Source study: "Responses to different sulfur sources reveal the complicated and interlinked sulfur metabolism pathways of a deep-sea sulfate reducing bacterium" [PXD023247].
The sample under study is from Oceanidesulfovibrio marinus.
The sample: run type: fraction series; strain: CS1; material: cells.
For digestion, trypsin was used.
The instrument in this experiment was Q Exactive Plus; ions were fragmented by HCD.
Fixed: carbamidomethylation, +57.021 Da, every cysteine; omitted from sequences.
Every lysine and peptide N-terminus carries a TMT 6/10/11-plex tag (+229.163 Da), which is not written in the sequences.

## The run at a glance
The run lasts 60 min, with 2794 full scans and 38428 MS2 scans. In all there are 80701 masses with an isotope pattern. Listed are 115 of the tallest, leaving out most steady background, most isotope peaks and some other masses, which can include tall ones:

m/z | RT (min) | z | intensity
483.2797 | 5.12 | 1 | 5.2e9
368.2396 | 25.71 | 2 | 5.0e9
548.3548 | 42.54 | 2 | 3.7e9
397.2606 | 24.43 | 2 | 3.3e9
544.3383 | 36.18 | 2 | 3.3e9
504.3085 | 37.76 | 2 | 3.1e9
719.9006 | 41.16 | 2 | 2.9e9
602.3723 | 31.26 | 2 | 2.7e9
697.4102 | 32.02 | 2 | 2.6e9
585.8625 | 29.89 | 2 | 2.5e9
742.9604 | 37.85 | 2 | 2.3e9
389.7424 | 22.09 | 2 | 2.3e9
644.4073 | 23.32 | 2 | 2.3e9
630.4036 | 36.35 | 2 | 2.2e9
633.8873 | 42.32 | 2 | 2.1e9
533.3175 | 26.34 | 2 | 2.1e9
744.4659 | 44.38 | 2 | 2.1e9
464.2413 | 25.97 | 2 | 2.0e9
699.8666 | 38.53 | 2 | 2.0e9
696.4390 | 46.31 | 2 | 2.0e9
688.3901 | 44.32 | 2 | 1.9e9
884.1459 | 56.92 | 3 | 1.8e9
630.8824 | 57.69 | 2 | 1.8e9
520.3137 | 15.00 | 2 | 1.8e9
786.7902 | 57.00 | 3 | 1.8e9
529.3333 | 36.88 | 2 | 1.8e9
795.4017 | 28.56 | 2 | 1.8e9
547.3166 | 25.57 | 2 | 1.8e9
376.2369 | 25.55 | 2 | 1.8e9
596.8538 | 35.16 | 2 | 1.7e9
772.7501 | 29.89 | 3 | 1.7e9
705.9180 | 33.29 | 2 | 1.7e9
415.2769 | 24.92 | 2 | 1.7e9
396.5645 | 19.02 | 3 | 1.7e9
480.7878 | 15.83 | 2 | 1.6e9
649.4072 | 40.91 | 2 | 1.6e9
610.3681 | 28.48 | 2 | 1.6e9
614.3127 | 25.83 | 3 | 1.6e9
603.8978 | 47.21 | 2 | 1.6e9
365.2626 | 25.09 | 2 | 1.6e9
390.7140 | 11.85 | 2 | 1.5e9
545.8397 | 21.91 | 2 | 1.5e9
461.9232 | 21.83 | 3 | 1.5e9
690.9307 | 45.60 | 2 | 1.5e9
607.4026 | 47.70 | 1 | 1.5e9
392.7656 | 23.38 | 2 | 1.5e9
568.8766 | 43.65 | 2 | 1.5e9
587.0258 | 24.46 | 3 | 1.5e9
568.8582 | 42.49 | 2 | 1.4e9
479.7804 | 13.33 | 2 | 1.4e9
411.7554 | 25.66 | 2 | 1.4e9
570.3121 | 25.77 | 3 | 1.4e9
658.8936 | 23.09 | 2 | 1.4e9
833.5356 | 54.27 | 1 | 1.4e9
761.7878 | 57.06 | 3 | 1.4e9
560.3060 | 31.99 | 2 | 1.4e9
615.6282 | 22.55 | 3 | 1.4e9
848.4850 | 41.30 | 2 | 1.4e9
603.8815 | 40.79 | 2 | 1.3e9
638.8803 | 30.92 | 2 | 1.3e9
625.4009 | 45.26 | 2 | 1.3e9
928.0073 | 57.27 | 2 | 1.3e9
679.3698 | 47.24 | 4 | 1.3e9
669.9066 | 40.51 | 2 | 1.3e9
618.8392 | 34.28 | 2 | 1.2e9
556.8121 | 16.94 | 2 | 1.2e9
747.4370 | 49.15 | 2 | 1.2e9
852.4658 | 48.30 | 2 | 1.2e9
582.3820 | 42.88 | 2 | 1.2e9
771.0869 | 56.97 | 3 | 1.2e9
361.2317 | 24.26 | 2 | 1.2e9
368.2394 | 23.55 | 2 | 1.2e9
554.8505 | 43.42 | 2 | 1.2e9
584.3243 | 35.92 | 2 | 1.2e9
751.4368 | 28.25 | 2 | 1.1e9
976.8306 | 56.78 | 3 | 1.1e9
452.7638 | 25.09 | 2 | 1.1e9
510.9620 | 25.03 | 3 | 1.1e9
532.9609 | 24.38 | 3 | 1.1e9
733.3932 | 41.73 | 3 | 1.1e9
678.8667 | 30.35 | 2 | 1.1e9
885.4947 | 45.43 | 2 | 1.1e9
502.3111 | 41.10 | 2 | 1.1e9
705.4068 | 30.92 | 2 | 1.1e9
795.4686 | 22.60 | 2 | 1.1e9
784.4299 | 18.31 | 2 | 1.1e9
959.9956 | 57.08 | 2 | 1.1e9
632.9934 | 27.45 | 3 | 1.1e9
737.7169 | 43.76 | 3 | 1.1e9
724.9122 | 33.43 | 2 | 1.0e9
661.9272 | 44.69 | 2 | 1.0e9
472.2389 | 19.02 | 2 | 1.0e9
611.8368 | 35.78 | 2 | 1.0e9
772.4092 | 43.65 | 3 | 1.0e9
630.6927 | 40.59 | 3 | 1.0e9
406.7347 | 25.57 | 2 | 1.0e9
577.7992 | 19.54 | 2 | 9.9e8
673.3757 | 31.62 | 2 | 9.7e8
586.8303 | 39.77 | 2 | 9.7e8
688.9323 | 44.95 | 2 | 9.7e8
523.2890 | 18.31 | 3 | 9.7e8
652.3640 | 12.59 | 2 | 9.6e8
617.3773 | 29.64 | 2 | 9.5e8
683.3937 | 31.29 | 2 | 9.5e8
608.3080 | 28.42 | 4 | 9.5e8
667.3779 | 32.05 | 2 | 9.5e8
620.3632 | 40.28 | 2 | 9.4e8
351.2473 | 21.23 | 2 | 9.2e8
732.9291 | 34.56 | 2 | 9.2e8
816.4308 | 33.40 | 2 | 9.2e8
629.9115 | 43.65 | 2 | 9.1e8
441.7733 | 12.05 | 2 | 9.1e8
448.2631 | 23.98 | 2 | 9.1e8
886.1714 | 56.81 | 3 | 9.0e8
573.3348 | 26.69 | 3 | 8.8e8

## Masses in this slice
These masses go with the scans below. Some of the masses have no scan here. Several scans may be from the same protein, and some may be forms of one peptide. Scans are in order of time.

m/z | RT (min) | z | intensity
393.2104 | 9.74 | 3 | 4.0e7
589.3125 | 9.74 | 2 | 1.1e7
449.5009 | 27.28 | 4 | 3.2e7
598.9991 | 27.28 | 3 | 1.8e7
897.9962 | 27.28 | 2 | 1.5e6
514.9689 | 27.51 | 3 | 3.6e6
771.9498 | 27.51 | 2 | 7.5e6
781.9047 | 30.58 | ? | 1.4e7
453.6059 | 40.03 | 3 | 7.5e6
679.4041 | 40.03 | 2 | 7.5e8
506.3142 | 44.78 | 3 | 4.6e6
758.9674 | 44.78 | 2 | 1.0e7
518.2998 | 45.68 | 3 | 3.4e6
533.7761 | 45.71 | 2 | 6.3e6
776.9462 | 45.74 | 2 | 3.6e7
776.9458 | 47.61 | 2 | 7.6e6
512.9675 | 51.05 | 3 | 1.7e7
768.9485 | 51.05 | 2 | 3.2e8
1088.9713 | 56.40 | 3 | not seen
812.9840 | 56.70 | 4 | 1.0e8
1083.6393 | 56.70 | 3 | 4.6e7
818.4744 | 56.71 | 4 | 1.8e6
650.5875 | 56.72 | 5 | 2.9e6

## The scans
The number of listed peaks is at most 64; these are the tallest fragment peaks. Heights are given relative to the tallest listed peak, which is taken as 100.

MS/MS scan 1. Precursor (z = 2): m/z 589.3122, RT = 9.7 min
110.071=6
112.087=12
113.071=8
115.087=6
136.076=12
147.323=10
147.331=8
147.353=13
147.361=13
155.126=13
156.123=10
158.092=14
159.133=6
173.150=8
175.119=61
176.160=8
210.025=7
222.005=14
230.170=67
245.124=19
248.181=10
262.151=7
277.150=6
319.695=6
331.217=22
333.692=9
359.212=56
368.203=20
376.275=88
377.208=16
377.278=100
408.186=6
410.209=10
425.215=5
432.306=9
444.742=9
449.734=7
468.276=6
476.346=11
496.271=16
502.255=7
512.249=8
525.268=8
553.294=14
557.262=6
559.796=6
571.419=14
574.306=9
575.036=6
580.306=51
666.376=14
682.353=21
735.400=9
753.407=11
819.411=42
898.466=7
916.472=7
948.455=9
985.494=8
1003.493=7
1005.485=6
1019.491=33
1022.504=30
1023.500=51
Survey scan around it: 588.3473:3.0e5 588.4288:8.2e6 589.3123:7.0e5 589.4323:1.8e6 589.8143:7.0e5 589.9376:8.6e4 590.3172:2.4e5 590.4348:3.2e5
Fragment annotation: 230.17 cleaved tag, 175.12 y1, 359.21 b1, 580.31 prec-H2O^2, 819.41 y7, 331.22 a1, 682.35 y6, 368.20 b5-H2O^2, 245.12 y2-NH3, 377.21 b5^2, 496.27 b2, 158.09 y1-NH3, 666.38 b4, 553.29 b3, 136.08 immonium Y, 112.09 immonium R-NH3, 753.41 b5, 410.21 y7^2, 333.69 b4^2, 735.40 b5-H2O, 512.25 y4, 985.49 b7-H2O, 262.15 y2, 449.73 b6-H2O^2, 502.26 b7^2, 898.47 b6-H2O, 916.47 b6, 110.07 immonium H, 468.28 a2, 408.19 y3-NH3, 425.22 y3
Candidates:
* EHGLSYSR (firm, 99%)
From: Large ribosomal subunit protein bL20 (rplT, A0A6P1ZNS1)

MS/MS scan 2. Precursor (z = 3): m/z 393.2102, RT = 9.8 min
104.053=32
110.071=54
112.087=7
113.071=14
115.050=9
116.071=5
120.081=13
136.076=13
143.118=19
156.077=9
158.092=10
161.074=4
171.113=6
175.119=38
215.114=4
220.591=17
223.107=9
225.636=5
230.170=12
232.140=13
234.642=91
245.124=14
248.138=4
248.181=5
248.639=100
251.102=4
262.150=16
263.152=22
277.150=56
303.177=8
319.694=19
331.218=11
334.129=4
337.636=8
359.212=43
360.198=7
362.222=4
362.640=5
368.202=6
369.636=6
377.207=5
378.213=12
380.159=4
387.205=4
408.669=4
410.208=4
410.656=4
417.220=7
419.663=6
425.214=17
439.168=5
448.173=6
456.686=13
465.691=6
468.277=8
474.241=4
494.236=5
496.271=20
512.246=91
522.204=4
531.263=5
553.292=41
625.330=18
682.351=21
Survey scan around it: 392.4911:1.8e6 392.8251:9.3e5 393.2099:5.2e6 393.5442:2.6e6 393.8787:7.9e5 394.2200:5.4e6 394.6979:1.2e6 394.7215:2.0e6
The same neutral mass as scan 1, in a different charge state and at about the same time. Shared peaks include scan 1's b3, b5^2, y1, y2, y3, y4, y6 and y7^2.
Fragment annotation: 248.64 b2^2, 512.25 y4, 277.15 b3^2, 110.07 immonium H, 359.21 b1, 553.29 b3, 175.12 y1, 682.35 y6, 496.27 b2, 143.12 internal-GL-CO, 625.33 y5, 425.21 y3, 262.15 y2, 245.12 y2-NH3, 136.08 immonium Y, 230.17 cleaved tag, 331.22 a1, 158.09 y1-NH3, 223.11 internal-SY-CO, 468.28 a2, 112.09 immonium R-NH3, 171.11 internal-GL, 368.20 b5-H2O^2, 494.24 y4-H2O, 377.21 b5^2, 410.21 y7^2, 387.21 prec-H2O^3, 251.10 internal-SY
Candidates:
* EHGLSYSR (firm, 99%)
From: Large ribosomal subunit protein bL20 (rplT, A0A6P1ZNS1)

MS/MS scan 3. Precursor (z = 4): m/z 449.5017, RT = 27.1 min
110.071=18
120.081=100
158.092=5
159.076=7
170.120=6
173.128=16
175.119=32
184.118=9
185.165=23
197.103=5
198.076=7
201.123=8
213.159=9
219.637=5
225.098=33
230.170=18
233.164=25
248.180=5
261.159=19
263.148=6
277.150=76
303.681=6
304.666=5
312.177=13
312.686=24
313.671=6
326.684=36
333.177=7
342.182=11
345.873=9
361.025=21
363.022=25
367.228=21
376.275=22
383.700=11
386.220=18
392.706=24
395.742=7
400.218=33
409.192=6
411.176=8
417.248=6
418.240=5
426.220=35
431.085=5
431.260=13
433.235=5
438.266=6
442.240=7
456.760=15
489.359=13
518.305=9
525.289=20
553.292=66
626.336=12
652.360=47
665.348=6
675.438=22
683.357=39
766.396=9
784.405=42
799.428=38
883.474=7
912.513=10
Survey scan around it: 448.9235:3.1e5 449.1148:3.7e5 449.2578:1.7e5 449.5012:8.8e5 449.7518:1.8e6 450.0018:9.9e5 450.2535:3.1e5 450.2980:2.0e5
Fragment annotation: 120.08 immonium F, 277.15 b3^2, 553.29 b3, 652.36 b4, 784.41 y7, 683.36 y6, 799.43 b5, 326.68 b4^2, 426.22 y3, 400.22 b5^2, 175.12 y1, 233.16 internal-FL-CO, 392.71 y7^2, 185.17 internal-LV-CO, 367.23 b1, 525.29 y4, 261.16 internal-FL, 230.17 cleaved tag, 110.07 immonium H, 173.13 internal-VT-CO, 456.76 b6^2, 312.18 y2, 626.34 y5, 383.70 y7-H2O^2, 342.18 y6^2, 912.51 b6, 213.16 internal-LV, 184.12 b1^2, 766.40 y7-H2O, 201.12 internal-VT, 442.24 y8^2, 883.47 y8, 159.08 internal-TG, 333.18 y6-H2O^2, 263.15 y4^2, 313.67 y5^2, 409.19 y3-NH3, 438.27 b2, 665.35 y6-H2O, 304.67 y5-H2O^2, 158.09 y1-NH3, 219.64 b2^2, 433.24 y8-H2O^2
Candidates:
* HADVFLVTGTVNHR (firm, 99%)
From: NADH-quinone oxidoreductase subunit NuoB (nuoB, A0A6M4X5I3)

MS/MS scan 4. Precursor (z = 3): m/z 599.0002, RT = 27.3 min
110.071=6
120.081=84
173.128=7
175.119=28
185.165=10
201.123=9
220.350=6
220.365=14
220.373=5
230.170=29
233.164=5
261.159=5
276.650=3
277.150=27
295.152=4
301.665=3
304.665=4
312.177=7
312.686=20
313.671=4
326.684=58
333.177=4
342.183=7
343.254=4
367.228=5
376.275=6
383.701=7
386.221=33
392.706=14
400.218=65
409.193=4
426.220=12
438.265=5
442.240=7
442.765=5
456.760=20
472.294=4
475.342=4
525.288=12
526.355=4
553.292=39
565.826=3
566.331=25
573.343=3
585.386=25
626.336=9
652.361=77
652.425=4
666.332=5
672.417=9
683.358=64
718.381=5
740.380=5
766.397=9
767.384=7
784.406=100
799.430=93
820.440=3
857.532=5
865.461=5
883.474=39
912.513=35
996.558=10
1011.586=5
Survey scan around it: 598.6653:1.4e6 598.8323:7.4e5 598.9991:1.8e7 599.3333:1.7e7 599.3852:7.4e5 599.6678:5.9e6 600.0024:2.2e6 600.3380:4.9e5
Same neutral mass as scan 3, in a different charge state and at about the same time. Recurring here: that scan's y5, y5^2, y6, y6^2, y7, y7^2, y8 and y8^2.
Fragment annotation: 784.41 y7, 799.43 b5, 120.08 immonium F, 652.36 b4, 400.22 b5^2, 683.36 y6, 326.68 b4^2, 883.47 y8, 553.29 b3, 912.51 b6, 230.17 cleaved tag, 175.12 y1, 277.15 b3^2, 456.76 b6^2, 392.71 y7^2, 426.22 y3, 525.29 y4, 996.56 y9, 626.34 y5, 201.12 internal-VT, 766.40 y7-H2O, 383.70 y7-H2O^2, 767.38 y7-NH3, 312.18 y2, 173.13 internal-VT-CO, 442.24 y8^2, 342.18 y6^2, 110.07 immonium H, 666.33 y6-NH3, 865.46 y8-H2O, 233.16 internal-FL-CO, 261.16 internal-FL, 1011.59 b7, 438.27 b2, 367.23 b1, 295.15 y2-NH3, 313.67 y5^2, 333.18 y6-H2O^2, 304.67 y5-H2O^2, 409.19 y3-NH3
Candidates:
* HADVFLVTGTVNHR (firm, 99%)
From: NADH-quinone oxidoreductase subunit NuoB (nuoB, A0A6M4X5I3)

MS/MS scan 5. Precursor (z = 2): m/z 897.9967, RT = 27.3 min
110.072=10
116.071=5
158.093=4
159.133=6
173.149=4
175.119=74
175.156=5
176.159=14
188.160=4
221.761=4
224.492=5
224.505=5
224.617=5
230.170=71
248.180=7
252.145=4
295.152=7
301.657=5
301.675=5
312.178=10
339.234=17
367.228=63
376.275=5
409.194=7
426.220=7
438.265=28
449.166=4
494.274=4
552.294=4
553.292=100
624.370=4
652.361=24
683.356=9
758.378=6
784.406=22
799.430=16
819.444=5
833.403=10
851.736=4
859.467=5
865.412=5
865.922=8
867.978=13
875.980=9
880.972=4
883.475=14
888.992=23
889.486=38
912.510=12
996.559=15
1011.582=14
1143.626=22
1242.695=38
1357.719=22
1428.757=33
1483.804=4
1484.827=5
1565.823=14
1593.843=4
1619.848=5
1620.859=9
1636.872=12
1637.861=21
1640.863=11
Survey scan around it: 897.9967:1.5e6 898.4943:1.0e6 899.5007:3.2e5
Same neutral mass as scan 4, at another charge and at about the same time. Shared peaks include that scan's b7, y1, y2, y3, y6, y7, y8 and y9.
Fragment annotation: 553.29 b3, 175.12 y1, 230.17 cleaved tag, 367.23 b1, 1242.70 y11, 889.49 prec-NH3^2, 1428.76 y13, 438.27 b2, 652.36 b4, 888.99 prec-H2O^2, 1143.63 y10, 784.41 y7, 1357.72 y12, 339.23 a1, 799.43 b5, 996.56 y9, 1011.58 b7, 883.48 y8, 912.51 b6, 312.18 y2, 110.07 immonium H, 1620.86 b13, 683.36 y6, 295.15 y2-NH3, 426.22 y3, 409.19 y3-NH3, 158.09 y1-NH3, 1483.80 b12, 624.37 a4
Candidates:
* HADVFLVTGTVNHR (firm, 99%)
From: NADH-quinone oxidoreductase subunit NuoB (nuoB, A0A6M4X5I3)

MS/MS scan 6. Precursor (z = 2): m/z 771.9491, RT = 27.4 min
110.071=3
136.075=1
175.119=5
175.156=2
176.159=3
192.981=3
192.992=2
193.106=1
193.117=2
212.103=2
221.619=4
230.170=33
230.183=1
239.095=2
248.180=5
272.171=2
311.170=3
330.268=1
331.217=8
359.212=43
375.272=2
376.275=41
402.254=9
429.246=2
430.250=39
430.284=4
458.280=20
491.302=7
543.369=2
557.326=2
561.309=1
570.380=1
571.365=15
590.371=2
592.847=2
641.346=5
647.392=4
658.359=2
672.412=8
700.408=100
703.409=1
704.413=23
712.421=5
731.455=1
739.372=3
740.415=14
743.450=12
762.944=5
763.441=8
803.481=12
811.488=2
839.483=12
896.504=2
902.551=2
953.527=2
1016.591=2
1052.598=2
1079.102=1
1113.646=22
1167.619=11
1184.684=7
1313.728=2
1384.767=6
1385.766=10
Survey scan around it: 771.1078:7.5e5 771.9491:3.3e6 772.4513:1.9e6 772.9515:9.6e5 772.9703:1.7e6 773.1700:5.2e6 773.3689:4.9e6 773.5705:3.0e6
Fragment annotation: 359.21 b1, 376.28 y1, 430.25 b2, 230.17 cleaved tag, 704.41 y5, 1113.65 y9, 740.42 b5, 803.48 y6, 839.48 b6, 1167.62 b10, 402.25 a2, 763.44 prec-NH3^2, 331.22 a1, 1184.68 y10, 491.30 y2, 762.94 prec-H2O^2, 641.35 b4, 712.42 a5, 647.39 y4, 311.17 internal-PNV, 896.50 b7, 1052.60 b9, 902.55 y7, 592.85 y10^2, 811.49 a6, 212.10 internal-PN, 953.53 b8, 557.33 y9^2, 1016.59 y8, 590.37 y3
Candidates:
* EAPNVVGGVDK (firm, 99%)
From: NADH-quinone oxidoreductase subunit NuoB (nuoB, A0A6M4X5I3)

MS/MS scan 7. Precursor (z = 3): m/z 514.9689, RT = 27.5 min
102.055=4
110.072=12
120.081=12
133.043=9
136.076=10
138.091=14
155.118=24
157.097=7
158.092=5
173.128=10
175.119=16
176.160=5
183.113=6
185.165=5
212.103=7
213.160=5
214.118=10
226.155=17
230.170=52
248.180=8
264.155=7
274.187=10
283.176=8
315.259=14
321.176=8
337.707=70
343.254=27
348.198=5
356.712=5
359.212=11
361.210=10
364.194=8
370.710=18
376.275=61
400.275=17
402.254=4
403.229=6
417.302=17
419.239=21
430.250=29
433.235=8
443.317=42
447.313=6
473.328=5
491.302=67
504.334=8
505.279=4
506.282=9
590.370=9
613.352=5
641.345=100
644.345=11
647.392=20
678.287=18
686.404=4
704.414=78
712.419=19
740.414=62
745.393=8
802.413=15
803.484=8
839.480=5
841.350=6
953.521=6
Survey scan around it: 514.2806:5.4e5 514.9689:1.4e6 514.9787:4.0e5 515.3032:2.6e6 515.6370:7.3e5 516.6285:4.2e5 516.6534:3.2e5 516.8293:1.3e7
Same neutral mass as scan 6, in a different charge state and at about the same time. Shared peaks include that scan's b6, b8, y1, y2, y3, y4, y5 and y6.
Fragment annotation: 641.35 b4, 704.41 y5, 491.30 y2, 740.41 b5, 376.28 y1, 230.17 cleaved tag, 430.25 b2, 647.39 y4, 712.42 a5, 359.21 b1, 214.12 internal-NV, 590.37 y3, 803.48 y6, 157.10 internal-VG, 212.10 internal-PN, 953.52 b8, 613.35 a4, 839.48 b6, 686.40 y5-H2O, 402.25 a2, 102.06 immonium E
Candidates:
* EAPNVVGGVDK (firm, 99%)
From: NADH-quinone oxidoreductase subunit NuoB (nuoB, A0A6M4X5I3)

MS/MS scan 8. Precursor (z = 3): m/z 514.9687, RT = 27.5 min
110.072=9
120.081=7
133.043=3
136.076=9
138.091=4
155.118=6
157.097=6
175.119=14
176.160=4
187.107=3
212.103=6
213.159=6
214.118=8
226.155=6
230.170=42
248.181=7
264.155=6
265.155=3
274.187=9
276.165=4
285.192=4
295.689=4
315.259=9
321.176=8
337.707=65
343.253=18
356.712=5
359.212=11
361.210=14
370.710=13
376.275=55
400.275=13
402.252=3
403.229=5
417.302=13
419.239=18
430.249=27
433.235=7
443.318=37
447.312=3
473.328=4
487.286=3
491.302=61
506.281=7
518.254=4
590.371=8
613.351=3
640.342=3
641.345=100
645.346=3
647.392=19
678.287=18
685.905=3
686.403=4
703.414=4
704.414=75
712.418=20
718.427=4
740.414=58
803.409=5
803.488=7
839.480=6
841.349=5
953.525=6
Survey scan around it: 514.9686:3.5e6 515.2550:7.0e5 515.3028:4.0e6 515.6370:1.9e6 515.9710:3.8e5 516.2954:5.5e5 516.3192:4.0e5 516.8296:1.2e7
The same precursor as scan 7 and at about the same time. Recurring here: that scan's b6, b8, y1, y2, y3, y4, y5 and y6.
Fragment annotation: 641.35 b4, 704.41 y5, 491.30 y2, 740.41 b5, 376.28 y1, 230.17 cleaved tag, 430.25 b2, 712.42 a5, 647.39 y4, 359.21 b1, 590.37 y3, 214.12 internal-NV, 803.49 y6, 212.10 internal-PN, 157.10 internal-VG, 953.53 b8, 839.48 b6, 686.40 y5-H2O, 295.69 y3^2, 613.35 a4
Candidates:
* EAPNVVGGVDK (firm, 99%)
From: NADH-quinone oxidoreductase subunit NuoB (nuoB, A0A6M4X5I3)

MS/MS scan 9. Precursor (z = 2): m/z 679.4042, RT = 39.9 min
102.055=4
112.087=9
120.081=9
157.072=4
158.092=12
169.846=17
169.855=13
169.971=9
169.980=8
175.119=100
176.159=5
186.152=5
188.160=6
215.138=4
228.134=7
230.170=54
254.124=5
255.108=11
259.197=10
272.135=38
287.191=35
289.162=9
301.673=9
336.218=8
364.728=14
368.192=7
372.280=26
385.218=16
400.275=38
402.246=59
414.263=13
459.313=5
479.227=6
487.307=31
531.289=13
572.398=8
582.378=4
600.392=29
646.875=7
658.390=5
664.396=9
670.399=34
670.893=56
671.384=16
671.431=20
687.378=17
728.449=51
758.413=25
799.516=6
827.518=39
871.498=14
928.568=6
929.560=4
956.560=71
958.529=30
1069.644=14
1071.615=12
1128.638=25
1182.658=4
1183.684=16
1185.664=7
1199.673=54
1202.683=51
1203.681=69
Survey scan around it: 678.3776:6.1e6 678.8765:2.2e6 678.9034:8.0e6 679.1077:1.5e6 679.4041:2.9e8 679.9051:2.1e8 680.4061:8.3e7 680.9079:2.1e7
Fragment annotation: 175.12 y1, 956.56 b8, 402.25 y3, 670.89 prec-NH3^2, 230.17 cleaved tag, 728.45 b6, 827.52 b7, 400.28 b2, 272.14 y2-NH3, 287.19 b1, 670.40 prec-H2O^2, 487.31 b3, 958.53 y9, 600.39 b4, 372.28 a2, 758.41 y7, 671.43 b5, 687.38 y6, 1183.68 b10, 385.22 y3-NH3, 871.50 y8, 1069.64 b9, 531.29 y4, 158.09 y1-NH3, 1071.62 y10, 259.20 a1, 112.09 immonium R-NH3, 289.16 y2, 572.40 a4, 228.13 internal-LN, 928.57 a8, 459.31 a3, 582.38 b4-H2O, 102.06 immonium E
Candidates:
* GLSLAGVELNR (firm, 99%)
From: Large ribosomal subunit protein bL20 (rplT, A0A6P1ZNS1)

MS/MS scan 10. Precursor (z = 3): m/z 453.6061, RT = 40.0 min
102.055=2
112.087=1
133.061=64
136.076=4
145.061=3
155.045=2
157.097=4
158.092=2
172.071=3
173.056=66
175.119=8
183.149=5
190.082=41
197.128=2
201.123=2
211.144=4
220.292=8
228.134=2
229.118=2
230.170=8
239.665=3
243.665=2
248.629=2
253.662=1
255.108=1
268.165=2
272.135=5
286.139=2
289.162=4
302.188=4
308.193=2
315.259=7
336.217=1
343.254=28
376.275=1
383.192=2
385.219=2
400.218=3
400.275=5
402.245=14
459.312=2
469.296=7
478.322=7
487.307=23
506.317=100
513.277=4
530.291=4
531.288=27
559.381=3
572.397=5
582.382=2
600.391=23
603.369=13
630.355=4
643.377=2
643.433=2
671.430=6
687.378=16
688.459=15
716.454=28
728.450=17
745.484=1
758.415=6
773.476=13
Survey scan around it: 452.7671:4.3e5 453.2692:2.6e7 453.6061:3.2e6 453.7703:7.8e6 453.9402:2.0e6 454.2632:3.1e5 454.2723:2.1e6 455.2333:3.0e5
Fragment annotation: 531.29 y4, 487.31 b3, 600.39 b4, 728.45 b6, 687.38 y6, 402.25 y3, 230.17 cleaved tag, 175.12 y1, 469.30 b3-H2O, 671.43 b5, 758.42 y7, 272.14 y2-NH3, 572.40 a4, 400.28 b2, 289.16 y2, 630.36 y5, 513.28 y4-H2O, 582.38 b4-H2O, 158.09 y1-NH3, 102.06 immonium E, 286.14 internal-GVE, 459.31 a3, 228.13 internal-AGV, 385.22 y3-NH3, 643.43 a5, 112.09 immonium R-NH3
Candidates:
* GLSLAGVELNR picked at isotope +1 (firm, 98%)
From: Large ribosomal subunit protein bL20 (rplT, A0A6P1ZNS1)

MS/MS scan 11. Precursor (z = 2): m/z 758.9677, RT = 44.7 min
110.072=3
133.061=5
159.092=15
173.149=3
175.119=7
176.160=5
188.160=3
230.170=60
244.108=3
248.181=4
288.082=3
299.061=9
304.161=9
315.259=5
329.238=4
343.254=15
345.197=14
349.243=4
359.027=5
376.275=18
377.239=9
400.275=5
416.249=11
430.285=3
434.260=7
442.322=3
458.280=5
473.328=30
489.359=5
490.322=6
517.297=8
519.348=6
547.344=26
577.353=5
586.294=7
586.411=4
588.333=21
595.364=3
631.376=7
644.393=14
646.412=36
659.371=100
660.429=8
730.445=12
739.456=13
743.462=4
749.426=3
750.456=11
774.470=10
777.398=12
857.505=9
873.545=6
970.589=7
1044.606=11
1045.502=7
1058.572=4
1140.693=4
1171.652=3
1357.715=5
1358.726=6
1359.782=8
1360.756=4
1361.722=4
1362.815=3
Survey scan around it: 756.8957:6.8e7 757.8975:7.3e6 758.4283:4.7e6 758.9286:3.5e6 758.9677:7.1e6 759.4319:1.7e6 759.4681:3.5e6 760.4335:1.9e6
Fragment annotation: 230.17 cleaved tag, 473.33 y2, 547.34 b3, 376.28 y1, 644.39 y4, 416.25 b2-H2O, 750.46 prec-NH3^2, 1044.61 b8, 774.47 b5, 857.51 y6, 377.24 b1, 660.43 b4, 434.26 b2, 970.59 y7, 519.35 a3, 873.55 b6, 1140.69 y9, 349.24 a1, 743.46 y5
Candidates:
* FGIINVGNPK (firm, 99%)
From: NADH-quinone oxidoreductase subunit NuoB (nuoB, A0A6M4X5I3)
Probable co-eluting peptide: DLGFDSYLK (2+, m/z 758.43): 458.28 b2, 489.36 y2, 739.46 y4, 777.40 b5, 1058.57 y7, 1171.65 y8

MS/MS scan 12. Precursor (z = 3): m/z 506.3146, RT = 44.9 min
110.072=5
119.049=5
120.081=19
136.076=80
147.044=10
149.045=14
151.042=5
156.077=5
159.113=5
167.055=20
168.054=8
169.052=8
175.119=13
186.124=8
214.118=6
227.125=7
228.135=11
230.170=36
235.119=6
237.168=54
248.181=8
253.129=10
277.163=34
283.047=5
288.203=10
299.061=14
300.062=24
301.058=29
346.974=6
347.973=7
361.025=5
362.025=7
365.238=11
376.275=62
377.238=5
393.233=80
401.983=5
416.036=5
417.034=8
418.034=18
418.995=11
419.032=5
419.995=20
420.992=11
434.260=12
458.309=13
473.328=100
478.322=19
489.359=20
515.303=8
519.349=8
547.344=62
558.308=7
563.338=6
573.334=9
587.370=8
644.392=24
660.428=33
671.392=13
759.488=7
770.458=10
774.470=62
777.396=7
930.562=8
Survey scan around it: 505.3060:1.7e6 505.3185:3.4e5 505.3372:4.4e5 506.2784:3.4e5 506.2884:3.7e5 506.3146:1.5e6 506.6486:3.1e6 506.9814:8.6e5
The same neutral mass as scan 11, in a different charge state and at about the same time. Shared peaks include that scan's b1, b2, b3, b4, b5, y1, y2 and y4.
Fragment annotation: 473.33 y2, 547.34 b3, 376.28 y1, 774.47 b5, 237.17 y2^2, 230.17 cleaved tag, 660.43 b4, 644.39 y4, 120.08 immonium F, 434.26 b2, 587.37 y3, 930.56 b7, 519.35 a3, 377.24 b1
Candidates:
* FGIINVGNPK (firm, 99%)
From: NADH-quinone oxidoreductase subunit NuoB (nuoB, A0A6M4X5I3)

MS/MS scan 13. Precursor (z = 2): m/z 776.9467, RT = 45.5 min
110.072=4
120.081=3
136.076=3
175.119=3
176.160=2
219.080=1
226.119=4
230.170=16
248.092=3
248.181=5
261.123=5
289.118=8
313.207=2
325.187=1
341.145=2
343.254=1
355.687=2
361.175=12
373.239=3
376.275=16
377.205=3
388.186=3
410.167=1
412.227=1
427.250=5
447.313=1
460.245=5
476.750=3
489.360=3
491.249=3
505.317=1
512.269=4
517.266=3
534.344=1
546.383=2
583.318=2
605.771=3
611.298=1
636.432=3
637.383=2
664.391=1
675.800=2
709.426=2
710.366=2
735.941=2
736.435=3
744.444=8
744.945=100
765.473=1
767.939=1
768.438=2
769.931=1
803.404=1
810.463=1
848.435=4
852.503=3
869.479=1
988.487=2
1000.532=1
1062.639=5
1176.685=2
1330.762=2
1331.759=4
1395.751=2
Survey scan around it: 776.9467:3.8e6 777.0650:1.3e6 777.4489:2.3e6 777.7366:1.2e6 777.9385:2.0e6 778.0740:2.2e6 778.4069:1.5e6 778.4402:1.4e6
Fragment annotation: 744.95 prec-CH4SO^2, 230.17 cleaved tag, 376.28 y1, 427.25 b2-CH4SO, 1062.64 y7, 489.36 y2, 377.21 b1, 120.08 immonium F, 491.25 b2, 852.50 y5, 636.43 y3, 1176.69 y8, 768.44 prec-NH3^2, 637.38 b4-CH4SO, 765.47 y4, 767.94 prec-H2O^2, 1000.53 b7-CH4SO
Candidates:
* M(ox)NPISEFIK (firm, 99%)
From: NADH-quinone oxidoreductase subunit NuoB (nuoB, A0A6M4X5I3)

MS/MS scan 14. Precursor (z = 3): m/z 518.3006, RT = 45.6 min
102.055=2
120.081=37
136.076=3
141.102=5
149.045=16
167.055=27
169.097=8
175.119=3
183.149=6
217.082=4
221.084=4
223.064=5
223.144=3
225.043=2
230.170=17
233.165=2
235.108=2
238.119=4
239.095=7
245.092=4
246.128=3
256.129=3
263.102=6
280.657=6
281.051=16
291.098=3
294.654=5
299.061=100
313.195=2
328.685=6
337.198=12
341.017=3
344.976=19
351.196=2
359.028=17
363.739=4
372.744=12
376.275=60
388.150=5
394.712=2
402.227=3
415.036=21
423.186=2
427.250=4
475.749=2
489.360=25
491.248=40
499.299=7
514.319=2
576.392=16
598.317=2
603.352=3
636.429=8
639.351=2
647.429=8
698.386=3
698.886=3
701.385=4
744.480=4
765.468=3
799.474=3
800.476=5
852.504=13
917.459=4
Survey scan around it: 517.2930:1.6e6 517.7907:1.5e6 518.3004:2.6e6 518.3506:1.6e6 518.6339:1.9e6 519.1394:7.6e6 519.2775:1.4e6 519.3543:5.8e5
Same neutral mass as scan 13, at another charge and at about the same time. Shared peaks include that scan's b2, y1, y2, y3, y4 and y5.
Fragment annotation: 376.28 y1, 491.25 b2, 120.08 immonium F, 489.36 y2, 230.17 cleaved tag, 852.50 y5, 636.43 y3, 917.46 b6, 427.25 b2-CH4SO, 701.39 b4, 765.47 y4, 102.06 immonium E
Candidates:
* M(ox)NPISEFIK (firm, 99%)
From: NADH-quinone oxidoreductase subunit NuoB (nuoB, A0A6M4X5I3)

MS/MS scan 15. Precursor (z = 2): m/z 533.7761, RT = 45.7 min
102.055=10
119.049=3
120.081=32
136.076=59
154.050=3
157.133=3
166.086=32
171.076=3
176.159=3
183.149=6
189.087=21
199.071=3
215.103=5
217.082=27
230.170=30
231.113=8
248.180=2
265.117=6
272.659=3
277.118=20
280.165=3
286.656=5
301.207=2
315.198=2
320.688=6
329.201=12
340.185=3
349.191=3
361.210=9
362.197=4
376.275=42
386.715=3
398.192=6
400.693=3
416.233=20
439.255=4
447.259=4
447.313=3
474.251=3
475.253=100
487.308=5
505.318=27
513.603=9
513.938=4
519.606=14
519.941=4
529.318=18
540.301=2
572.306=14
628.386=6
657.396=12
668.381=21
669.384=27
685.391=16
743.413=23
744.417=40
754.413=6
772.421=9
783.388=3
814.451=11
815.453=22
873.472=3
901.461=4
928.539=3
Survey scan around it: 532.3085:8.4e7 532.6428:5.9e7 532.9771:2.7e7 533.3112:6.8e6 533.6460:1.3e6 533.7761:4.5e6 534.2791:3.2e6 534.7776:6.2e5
Fragment annotation: 475.25 b2, 166.09 y1, 120.08 immonium F, 230.17 cleaved tag, 277.12 y2-H2O, 685.39 b4, 572.31 b3, 657.40 a4, 102.06 immonium E, 361.21 b1, 772.42 b5, 754.41 b5-H2O, 901.46 b6, 447.26 a2, 873.47 a6
Candidates:
* MNPISEF (firm, 99%)
From: NADH-quinone oxidoreductase subunit NuoB (nuoB, A0A6M4X5I3)

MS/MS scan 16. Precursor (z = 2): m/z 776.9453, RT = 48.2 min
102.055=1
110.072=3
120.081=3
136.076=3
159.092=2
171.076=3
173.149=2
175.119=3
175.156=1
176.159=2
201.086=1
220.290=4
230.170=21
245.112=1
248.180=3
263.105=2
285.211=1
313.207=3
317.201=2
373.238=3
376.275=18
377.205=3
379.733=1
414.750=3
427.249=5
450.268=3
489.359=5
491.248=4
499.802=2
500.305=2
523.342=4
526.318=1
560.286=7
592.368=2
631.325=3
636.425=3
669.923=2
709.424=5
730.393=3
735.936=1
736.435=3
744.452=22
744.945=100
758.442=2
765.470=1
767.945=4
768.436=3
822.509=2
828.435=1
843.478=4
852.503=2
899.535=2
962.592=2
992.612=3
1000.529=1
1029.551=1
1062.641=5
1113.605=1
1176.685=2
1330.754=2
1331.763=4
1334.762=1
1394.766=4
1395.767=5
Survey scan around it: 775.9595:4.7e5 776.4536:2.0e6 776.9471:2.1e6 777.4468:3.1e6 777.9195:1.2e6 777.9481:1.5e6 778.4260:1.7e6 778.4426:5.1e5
Same precursor as scan 13, but 3 min later. Shared peaks include that scan's b2, y1, y2, y3, y4, y5, y7 and y8.
Fragment annotation: 744.95 prec-CH4SO^2, 230.17 cleaved tag, 376.28 y1, 489.36 y2, 427.25 b2-CH4SO, 1062.64 y7, 491.25 b2, 767.95 prec-H2O^2, 120.08 immonium F, 377.21 b1, 636.43 y3, 768.44 prec-NH3^2, 852.50 y5, 1176.69 y8, 102.06 immonium E, 765.47 y4, 1113.61 b8-CH4SO, 1000.53 b7-CH4SO
Candidates:
* M(ox)NPISEFIK (firm, 99%)
From: NADH-quinone oxidoreductase subunit NuoB (nuoB, A0A6M4X5I3)

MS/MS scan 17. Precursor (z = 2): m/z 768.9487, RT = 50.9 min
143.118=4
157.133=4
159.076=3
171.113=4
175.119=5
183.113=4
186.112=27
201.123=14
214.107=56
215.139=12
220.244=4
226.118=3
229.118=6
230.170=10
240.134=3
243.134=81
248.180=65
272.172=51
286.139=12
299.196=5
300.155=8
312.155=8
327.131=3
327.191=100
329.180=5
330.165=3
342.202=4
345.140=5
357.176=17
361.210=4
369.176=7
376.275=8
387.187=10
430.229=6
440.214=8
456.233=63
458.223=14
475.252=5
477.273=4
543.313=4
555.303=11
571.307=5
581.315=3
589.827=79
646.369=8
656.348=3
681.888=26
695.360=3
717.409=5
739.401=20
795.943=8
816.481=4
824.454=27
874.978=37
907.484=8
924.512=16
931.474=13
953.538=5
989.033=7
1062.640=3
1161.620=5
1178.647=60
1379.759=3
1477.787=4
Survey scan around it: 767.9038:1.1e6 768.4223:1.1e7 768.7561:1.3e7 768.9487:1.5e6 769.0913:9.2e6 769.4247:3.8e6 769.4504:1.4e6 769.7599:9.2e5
Against scan 16, this peptide measures about 15.99 Da lighter. Recurring here: that scan's y1 and y7. Moved by the same mass: that scan's b1 to 361.21, b2 to 475.25.
Fragment annotation: 458.22 b2-NH3, 230.17 cleaved tag, 376.28 y1, 1161.62 b8, 475.25 b2, 361.21 b1, 1062.64 y7
Candidates:
* MNPISEFIK (good, 90%)
From: NADH-quinone oxidoreductase subunit NuoB (nuoB, A0A6M4X5I3)

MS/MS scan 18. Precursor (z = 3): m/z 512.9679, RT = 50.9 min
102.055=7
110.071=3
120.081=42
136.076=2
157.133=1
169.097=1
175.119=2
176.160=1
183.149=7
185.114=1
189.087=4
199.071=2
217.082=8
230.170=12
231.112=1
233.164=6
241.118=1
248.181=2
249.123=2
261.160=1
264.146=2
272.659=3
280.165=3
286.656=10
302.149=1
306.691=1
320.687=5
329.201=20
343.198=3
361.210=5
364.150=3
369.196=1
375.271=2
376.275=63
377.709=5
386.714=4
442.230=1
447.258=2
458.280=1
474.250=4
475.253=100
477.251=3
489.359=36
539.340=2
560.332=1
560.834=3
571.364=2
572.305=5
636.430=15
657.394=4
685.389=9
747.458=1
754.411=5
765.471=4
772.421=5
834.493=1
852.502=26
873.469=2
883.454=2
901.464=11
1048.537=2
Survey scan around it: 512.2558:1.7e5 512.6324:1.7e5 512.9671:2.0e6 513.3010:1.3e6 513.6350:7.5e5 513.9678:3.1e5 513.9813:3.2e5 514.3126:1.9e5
The same neutral mass as scan 17, at another charge and at about the same time. Recurring here: that scan's b1, b2 and y1.
Fragment annotation: 475.25 b2, 376.28 y1, 120.08 immonium F, 489.36 y2, 852.50 y5, 636.43 y3, 230.17 cleaved tag, 901.46 b6, 685.39 b4, 217.08 internal-SE, 102.06 immonium E, 233.16 internal-FI-CO, 754.41 b5-H2O, 572.31 b3, 361.21 b1, 772.42 b5, 765.47 y4, 189.09 internal-SE-CO, 657.39 a4, 364.15 internal-SEF, 883.45 b6-H2O, 199.07 internal-SE-H2O, 873.47 a6, 1048.54 b7, 447.26 a2, 261.16 internal-FI, 834.49 y5-H2O, 747.46 y4-H2O
Candidates:
* MNPISEFIK (firm, 99%)
From: NADH-quinone oxidoreductase subunit NuoB (nuoB, A0A6M4X5I3)

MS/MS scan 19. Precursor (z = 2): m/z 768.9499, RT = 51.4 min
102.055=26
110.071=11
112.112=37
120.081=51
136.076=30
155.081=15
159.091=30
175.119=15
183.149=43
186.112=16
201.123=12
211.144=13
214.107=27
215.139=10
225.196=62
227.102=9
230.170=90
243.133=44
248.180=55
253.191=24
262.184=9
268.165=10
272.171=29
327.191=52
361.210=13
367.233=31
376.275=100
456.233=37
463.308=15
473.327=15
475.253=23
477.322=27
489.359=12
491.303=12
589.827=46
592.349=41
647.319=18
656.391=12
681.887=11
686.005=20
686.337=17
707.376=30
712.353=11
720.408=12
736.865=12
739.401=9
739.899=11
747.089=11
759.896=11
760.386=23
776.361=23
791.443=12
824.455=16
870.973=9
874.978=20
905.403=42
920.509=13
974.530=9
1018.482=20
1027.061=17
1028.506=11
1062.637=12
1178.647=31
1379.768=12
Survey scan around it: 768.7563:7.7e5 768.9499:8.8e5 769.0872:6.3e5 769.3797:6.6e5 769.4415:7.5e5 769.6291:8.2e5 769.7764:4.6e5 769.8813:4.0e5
The same precursor as scan 17. Recurring here: scan 17's b1, b2, y1 and y7.
Fragment annotation: 376.28 y1, 230.17 cleaved tag, 120.08 immonium F, 102.06 immonium E, 475.25 b2, 361.21 b1, 489.36 y2, 1062.64 y7
Candidates:
* MNPISEFIK (good, 90%)
From: NADH-quinone oxidoreductase subunit NuoB (nuoB, A0A6M4X5I3)

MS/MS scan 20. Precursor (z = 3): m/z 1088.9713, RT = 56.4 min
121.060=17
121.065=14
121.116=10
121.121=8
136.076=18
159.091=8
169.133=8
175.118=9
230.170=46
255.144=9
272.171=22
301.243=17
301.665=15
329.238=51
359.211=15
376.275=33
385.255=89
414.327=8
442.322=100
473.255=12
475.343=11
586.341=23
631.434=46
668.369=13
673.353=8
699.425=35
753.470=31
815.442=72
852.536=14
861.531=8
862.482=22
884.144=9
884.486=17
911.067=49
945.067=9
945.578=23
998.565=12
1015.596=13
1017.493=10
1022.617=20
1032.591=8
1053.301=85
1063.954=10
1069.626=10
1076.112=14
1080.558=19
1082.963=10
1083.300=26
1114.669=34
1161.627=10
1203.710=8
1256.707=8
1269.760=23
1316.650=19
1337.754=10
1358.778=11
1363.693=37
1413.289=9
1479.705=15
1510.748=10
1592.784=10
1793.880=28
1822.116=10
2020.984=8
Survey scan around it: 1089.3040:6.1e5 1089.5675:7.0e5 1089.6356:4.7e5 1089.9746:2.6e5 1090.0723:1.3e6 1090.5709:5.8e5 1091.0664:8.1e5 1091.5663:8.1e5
Fragment annotation: 442.32 b2, 329.24 b1, 911.07 y13^2, 631.43 y4, 230.17 cleaved tag, 1114.67 b8, 376.28 y1, 753.47 b5, 1083.30 prec-NH3^3, 1269.76 y10, 136.08 immonium Y, 301.24 a1, 1076.11 y16^2, 852.54 b6, 1015.60 b7, 998.57 b14^2, 475.34 y2, 1082.96 prec-H2O^3, 414.33 a2, 673.35 internal-PVDVYV, 1256.71 y19^2
Candidates:
* VIPVDVYVP(ox)GCPPKPEAIIDGVVK (tentative, 40%)
* another sequence or form (tentative, 60%)
From: NADH-quinone oxidoreductase subunit NuoB (nuoB, A0A6M4X5I3), if the peptide is right

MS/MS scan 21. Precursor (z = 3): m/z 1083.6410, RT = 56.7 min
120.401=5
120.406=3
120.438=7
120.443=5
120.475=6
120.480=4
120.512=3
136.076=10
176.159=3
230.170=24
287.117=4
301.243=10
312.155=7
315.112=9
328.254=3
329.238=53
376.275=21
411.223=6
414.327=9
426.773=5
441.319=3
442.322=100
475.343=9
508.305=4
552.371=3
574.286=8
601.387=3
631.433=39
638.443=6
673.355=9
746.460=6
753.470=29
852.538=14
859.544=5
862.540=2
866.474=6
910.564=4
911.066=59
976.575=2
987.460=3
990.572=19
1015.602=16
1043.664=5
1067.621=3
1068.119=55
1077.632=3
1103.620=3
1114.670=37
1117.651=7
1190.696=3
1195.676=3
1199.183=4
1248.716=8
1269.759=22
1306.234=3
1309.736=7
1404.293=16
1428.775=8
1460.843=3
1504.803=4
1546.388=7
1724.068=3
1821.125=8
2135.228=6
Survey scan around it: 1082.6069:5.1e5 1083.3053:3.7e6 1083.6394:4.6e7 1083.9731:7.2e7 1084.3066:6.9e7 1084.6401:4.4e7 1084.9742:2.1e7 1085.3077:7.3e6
Fragment annotation: 442.32 b2, 911.07 y13^2, 1068.12 y16^2, 329.24 b1, 631.43 y4, 1114.67 b8, 753.47 b5, 230.17 cleaved tag, 1269.76 y10, 376.28 y1, 990.57 b14^2, 1404.29 y22^2, 1015.60 b7, 852.54 b6, 301.24 a1, 136.08 immonium Y, 315.11 internal-PGC, 475.34 y2, 414.33 a2, 673.36 internal-PVDVYV, 1248.72 y19^2, 1821.13 y13, 574.29 internal-PVDVY, 1428.78 b11, 1117.65 y17^2, 1309.74 b20^2, 312.16 internal-PVD, 746.46 y5, 2135.23 y16, 866.47 internal-PGCPPK, 638.44 b4, 411.22 internal-PVDV, 859.54 y6, 1043.66 y8, 1199.18 y18^2, 552.37 internal-PPK, 1460.84 y23^2, 1103.62 b16^2, 1195.68 b18^2, 1306.23 y20^2, 1724.07 y12, 1077.63 prec-H2O^3, 862.54 y12^2
Candidates:
* VIPVDVYVPGCPPKPEAIIDGVVK (firm, 99%)
From: NADH-quinone oxidoreductase subunit NuoB (nuoB, A0A6M4X5I3)

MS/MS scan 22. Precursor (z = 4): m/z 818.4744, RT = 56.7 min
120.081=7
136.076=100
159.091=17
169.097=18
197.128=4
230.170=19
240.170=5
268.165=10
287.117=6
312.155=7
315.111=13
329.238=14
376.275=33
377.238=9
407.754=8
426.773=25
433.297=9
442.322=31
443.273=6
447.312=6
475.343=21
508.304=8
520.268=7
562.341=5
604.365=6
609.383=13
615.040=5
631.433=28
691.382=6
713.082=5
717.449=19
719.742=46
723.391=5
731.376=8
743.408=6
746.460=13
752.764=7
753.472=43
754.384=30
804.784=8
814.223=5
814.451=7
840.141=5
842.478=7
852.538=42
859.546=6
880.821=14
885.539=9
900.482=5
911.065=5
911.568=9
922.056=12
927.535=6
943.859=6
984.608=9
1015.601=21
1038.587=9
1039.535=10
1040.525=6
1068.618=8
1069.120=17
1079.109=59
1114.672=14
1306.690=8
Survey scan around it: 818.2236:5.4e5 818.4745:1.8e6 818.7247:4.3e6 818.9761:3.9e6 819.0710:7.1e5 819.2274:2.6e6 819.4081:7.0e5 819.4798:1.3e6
Against scan 21, this peptide measures about 21.97 Da heavier. Shared peaks include that scan's b6, b7, b8, y1, y2, y4, y5 and y6. Shifted by that mass, divided by the ion's charge: that scan's y13^2 to 922.06, y16^2 to 1079.11.
Fragment annotation: 136.08 immonium Y, 1079.11 y16^2, 719.74 y16^3, 753.47 b5, 852.54 b6, 376.28 y1, 442.32 b2, 631.43 y4, 475.34 y2, 1015.60 b7, 230.17 cleaved tag, 1114.67 b8, 329.24 b1, 315.11 internal-PGC, 746.46 y5, 922.06 y13^2, 312.16 internal-PVD, 752.76 y17^3, 859.55 y6, 943.86 y22^3, 814.22 prec-NH3^4, 840.14 y19^3, 615.04 y13^3, 197.13 internal-PV
Candidates:
* VIPVDVYVPGCPPKPEAIIDGVVK with a sodium ion in place of a proton (+21.982 Da) (unlocalised) (good, 90%)
From: NADH-quinone oxidoreductase subunit NuoB (nuoB, A0A6M4X5I3)

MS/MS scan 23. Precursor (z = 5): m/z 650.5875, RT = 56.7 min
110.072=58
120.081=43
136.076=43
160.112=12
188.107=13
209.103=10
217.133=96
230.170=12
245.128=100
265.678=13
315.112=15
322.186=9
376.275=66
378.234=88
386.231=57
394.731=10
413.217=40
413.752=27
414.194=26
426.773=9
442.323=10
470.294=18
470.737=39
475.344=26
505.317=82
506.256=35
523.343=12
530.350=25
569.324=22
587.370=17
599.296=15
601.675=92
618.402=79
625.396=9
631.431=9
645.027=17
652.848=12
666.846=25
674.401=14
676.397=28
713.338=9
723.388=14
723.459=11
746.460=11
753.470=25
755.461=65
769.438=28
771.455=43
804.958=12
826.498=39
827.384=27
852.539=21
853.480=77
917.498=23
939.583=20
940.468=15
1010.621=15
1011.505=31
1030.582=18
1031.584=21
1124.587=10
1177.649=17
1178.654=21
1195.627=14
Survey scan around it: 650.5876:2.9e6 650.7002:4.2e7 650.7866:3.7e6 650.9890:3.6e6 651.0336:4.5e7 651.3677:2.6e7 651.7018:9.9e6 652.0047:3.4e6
The same neutral mass as scan 21, at another charge and at about the same time. The peaks in common include that scan's b2, b5, b6, y1, y2, y4 and y5.
Fragment annotation: 376.28 y1, 136.08 immonium Y, 475.34 y2, 753.47 b5, 852.54 b6, 1030.58 b15-NH3^2, 230.17 cleaved tag, 746.46 y5, 442.32 b2, 631.43 y4
Candidates:
* VIPVDVYVPGCPPKPEAIIDGVVK (good, 90%)
From: NADH-quinone oxidoreductase subunit NuoB (nuoB, A0A6M4X5I3)

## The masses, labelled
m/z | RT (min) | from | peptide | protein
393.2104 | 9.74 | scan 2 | EHGLSYSR | rplT
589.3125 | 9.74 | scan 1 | EHGLSYSR | rplT
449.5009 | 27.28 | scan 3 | HADVFLVTGTVNHR | nuoB
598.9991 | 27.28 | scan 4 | HADVFLVTGTVNHR | nuoB
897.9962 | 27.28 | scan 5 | HADVFLVTGTVNHR | nuoB
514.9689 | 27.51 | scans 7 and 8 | EAPNVVGGVDK | nuoB
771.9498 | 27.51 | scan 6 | EAPNVVGGVDK | nuoB
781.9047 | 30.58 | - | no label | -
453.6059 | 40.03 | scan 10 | GLSLAGVELNR picked at isotope +1 | rplT
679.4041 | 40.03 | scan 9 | GLSLAGVELNR | rplT
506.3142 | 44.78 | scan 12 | FGIINVGNPK | nuoB
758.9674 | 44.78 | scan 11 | FGIINVGNPK | nuoB
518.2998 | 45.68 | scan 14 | M(ox)NPISEFIK | nuoB
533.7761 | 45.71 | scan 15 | MNPISEF | nuoB
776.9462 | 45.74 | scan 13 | M(ox)NPISEFIK | nuoB
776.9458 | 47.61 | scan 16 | M(ox)NPISEFIK | nuoB
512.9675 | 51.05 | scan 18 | MNPISEFIK | nuoB
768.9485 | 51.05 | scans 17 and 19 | MNPISEFIK | nuoB
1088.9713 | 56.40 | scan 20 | VIPVDVYVP(ox)GCPPKPEAIIDGVVK (only a guess) | nuoB, if the peptide is right
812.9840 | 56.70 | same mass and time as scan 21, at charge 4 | VIPVDVYVPGCPPKPEAIIDGVVK | nuoB
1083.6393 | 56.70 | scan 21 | VIPVDVYVPGCPPKPEAIIDGVVK | nuoB
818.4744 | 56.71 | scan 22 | VIPVDVYVPGCPPKPEAIIDGVVK plus a sodium ion in place of a proton (+21.982 Da), site not determined | nuoB
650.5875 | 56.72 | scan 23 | VIPVDVYVPGCPPKPEAIIDGVVK | nuoB

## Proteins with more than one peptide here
- Scans 1, 2, 9 and 10: 2 peptides of Large ribosomal subunit protein bL20 (rplT, A0A6P1ZNS1). These scans cover residues 70-77 and 81-91 of its 117 residues.
- Scans 3, 4, 5, 6, 7, 8, 11, 12, 13, 14, 15, 16, 17, 18, 19, 21, 22 and 23: 6 peptides of NADH-quinone oxidoreductase subunit NuoB (nuoB, A0A6M4X5I3). These scans cover residues 1-9, 46-69 and 102-136 of its 147 residues. Scan 20 may belong here too.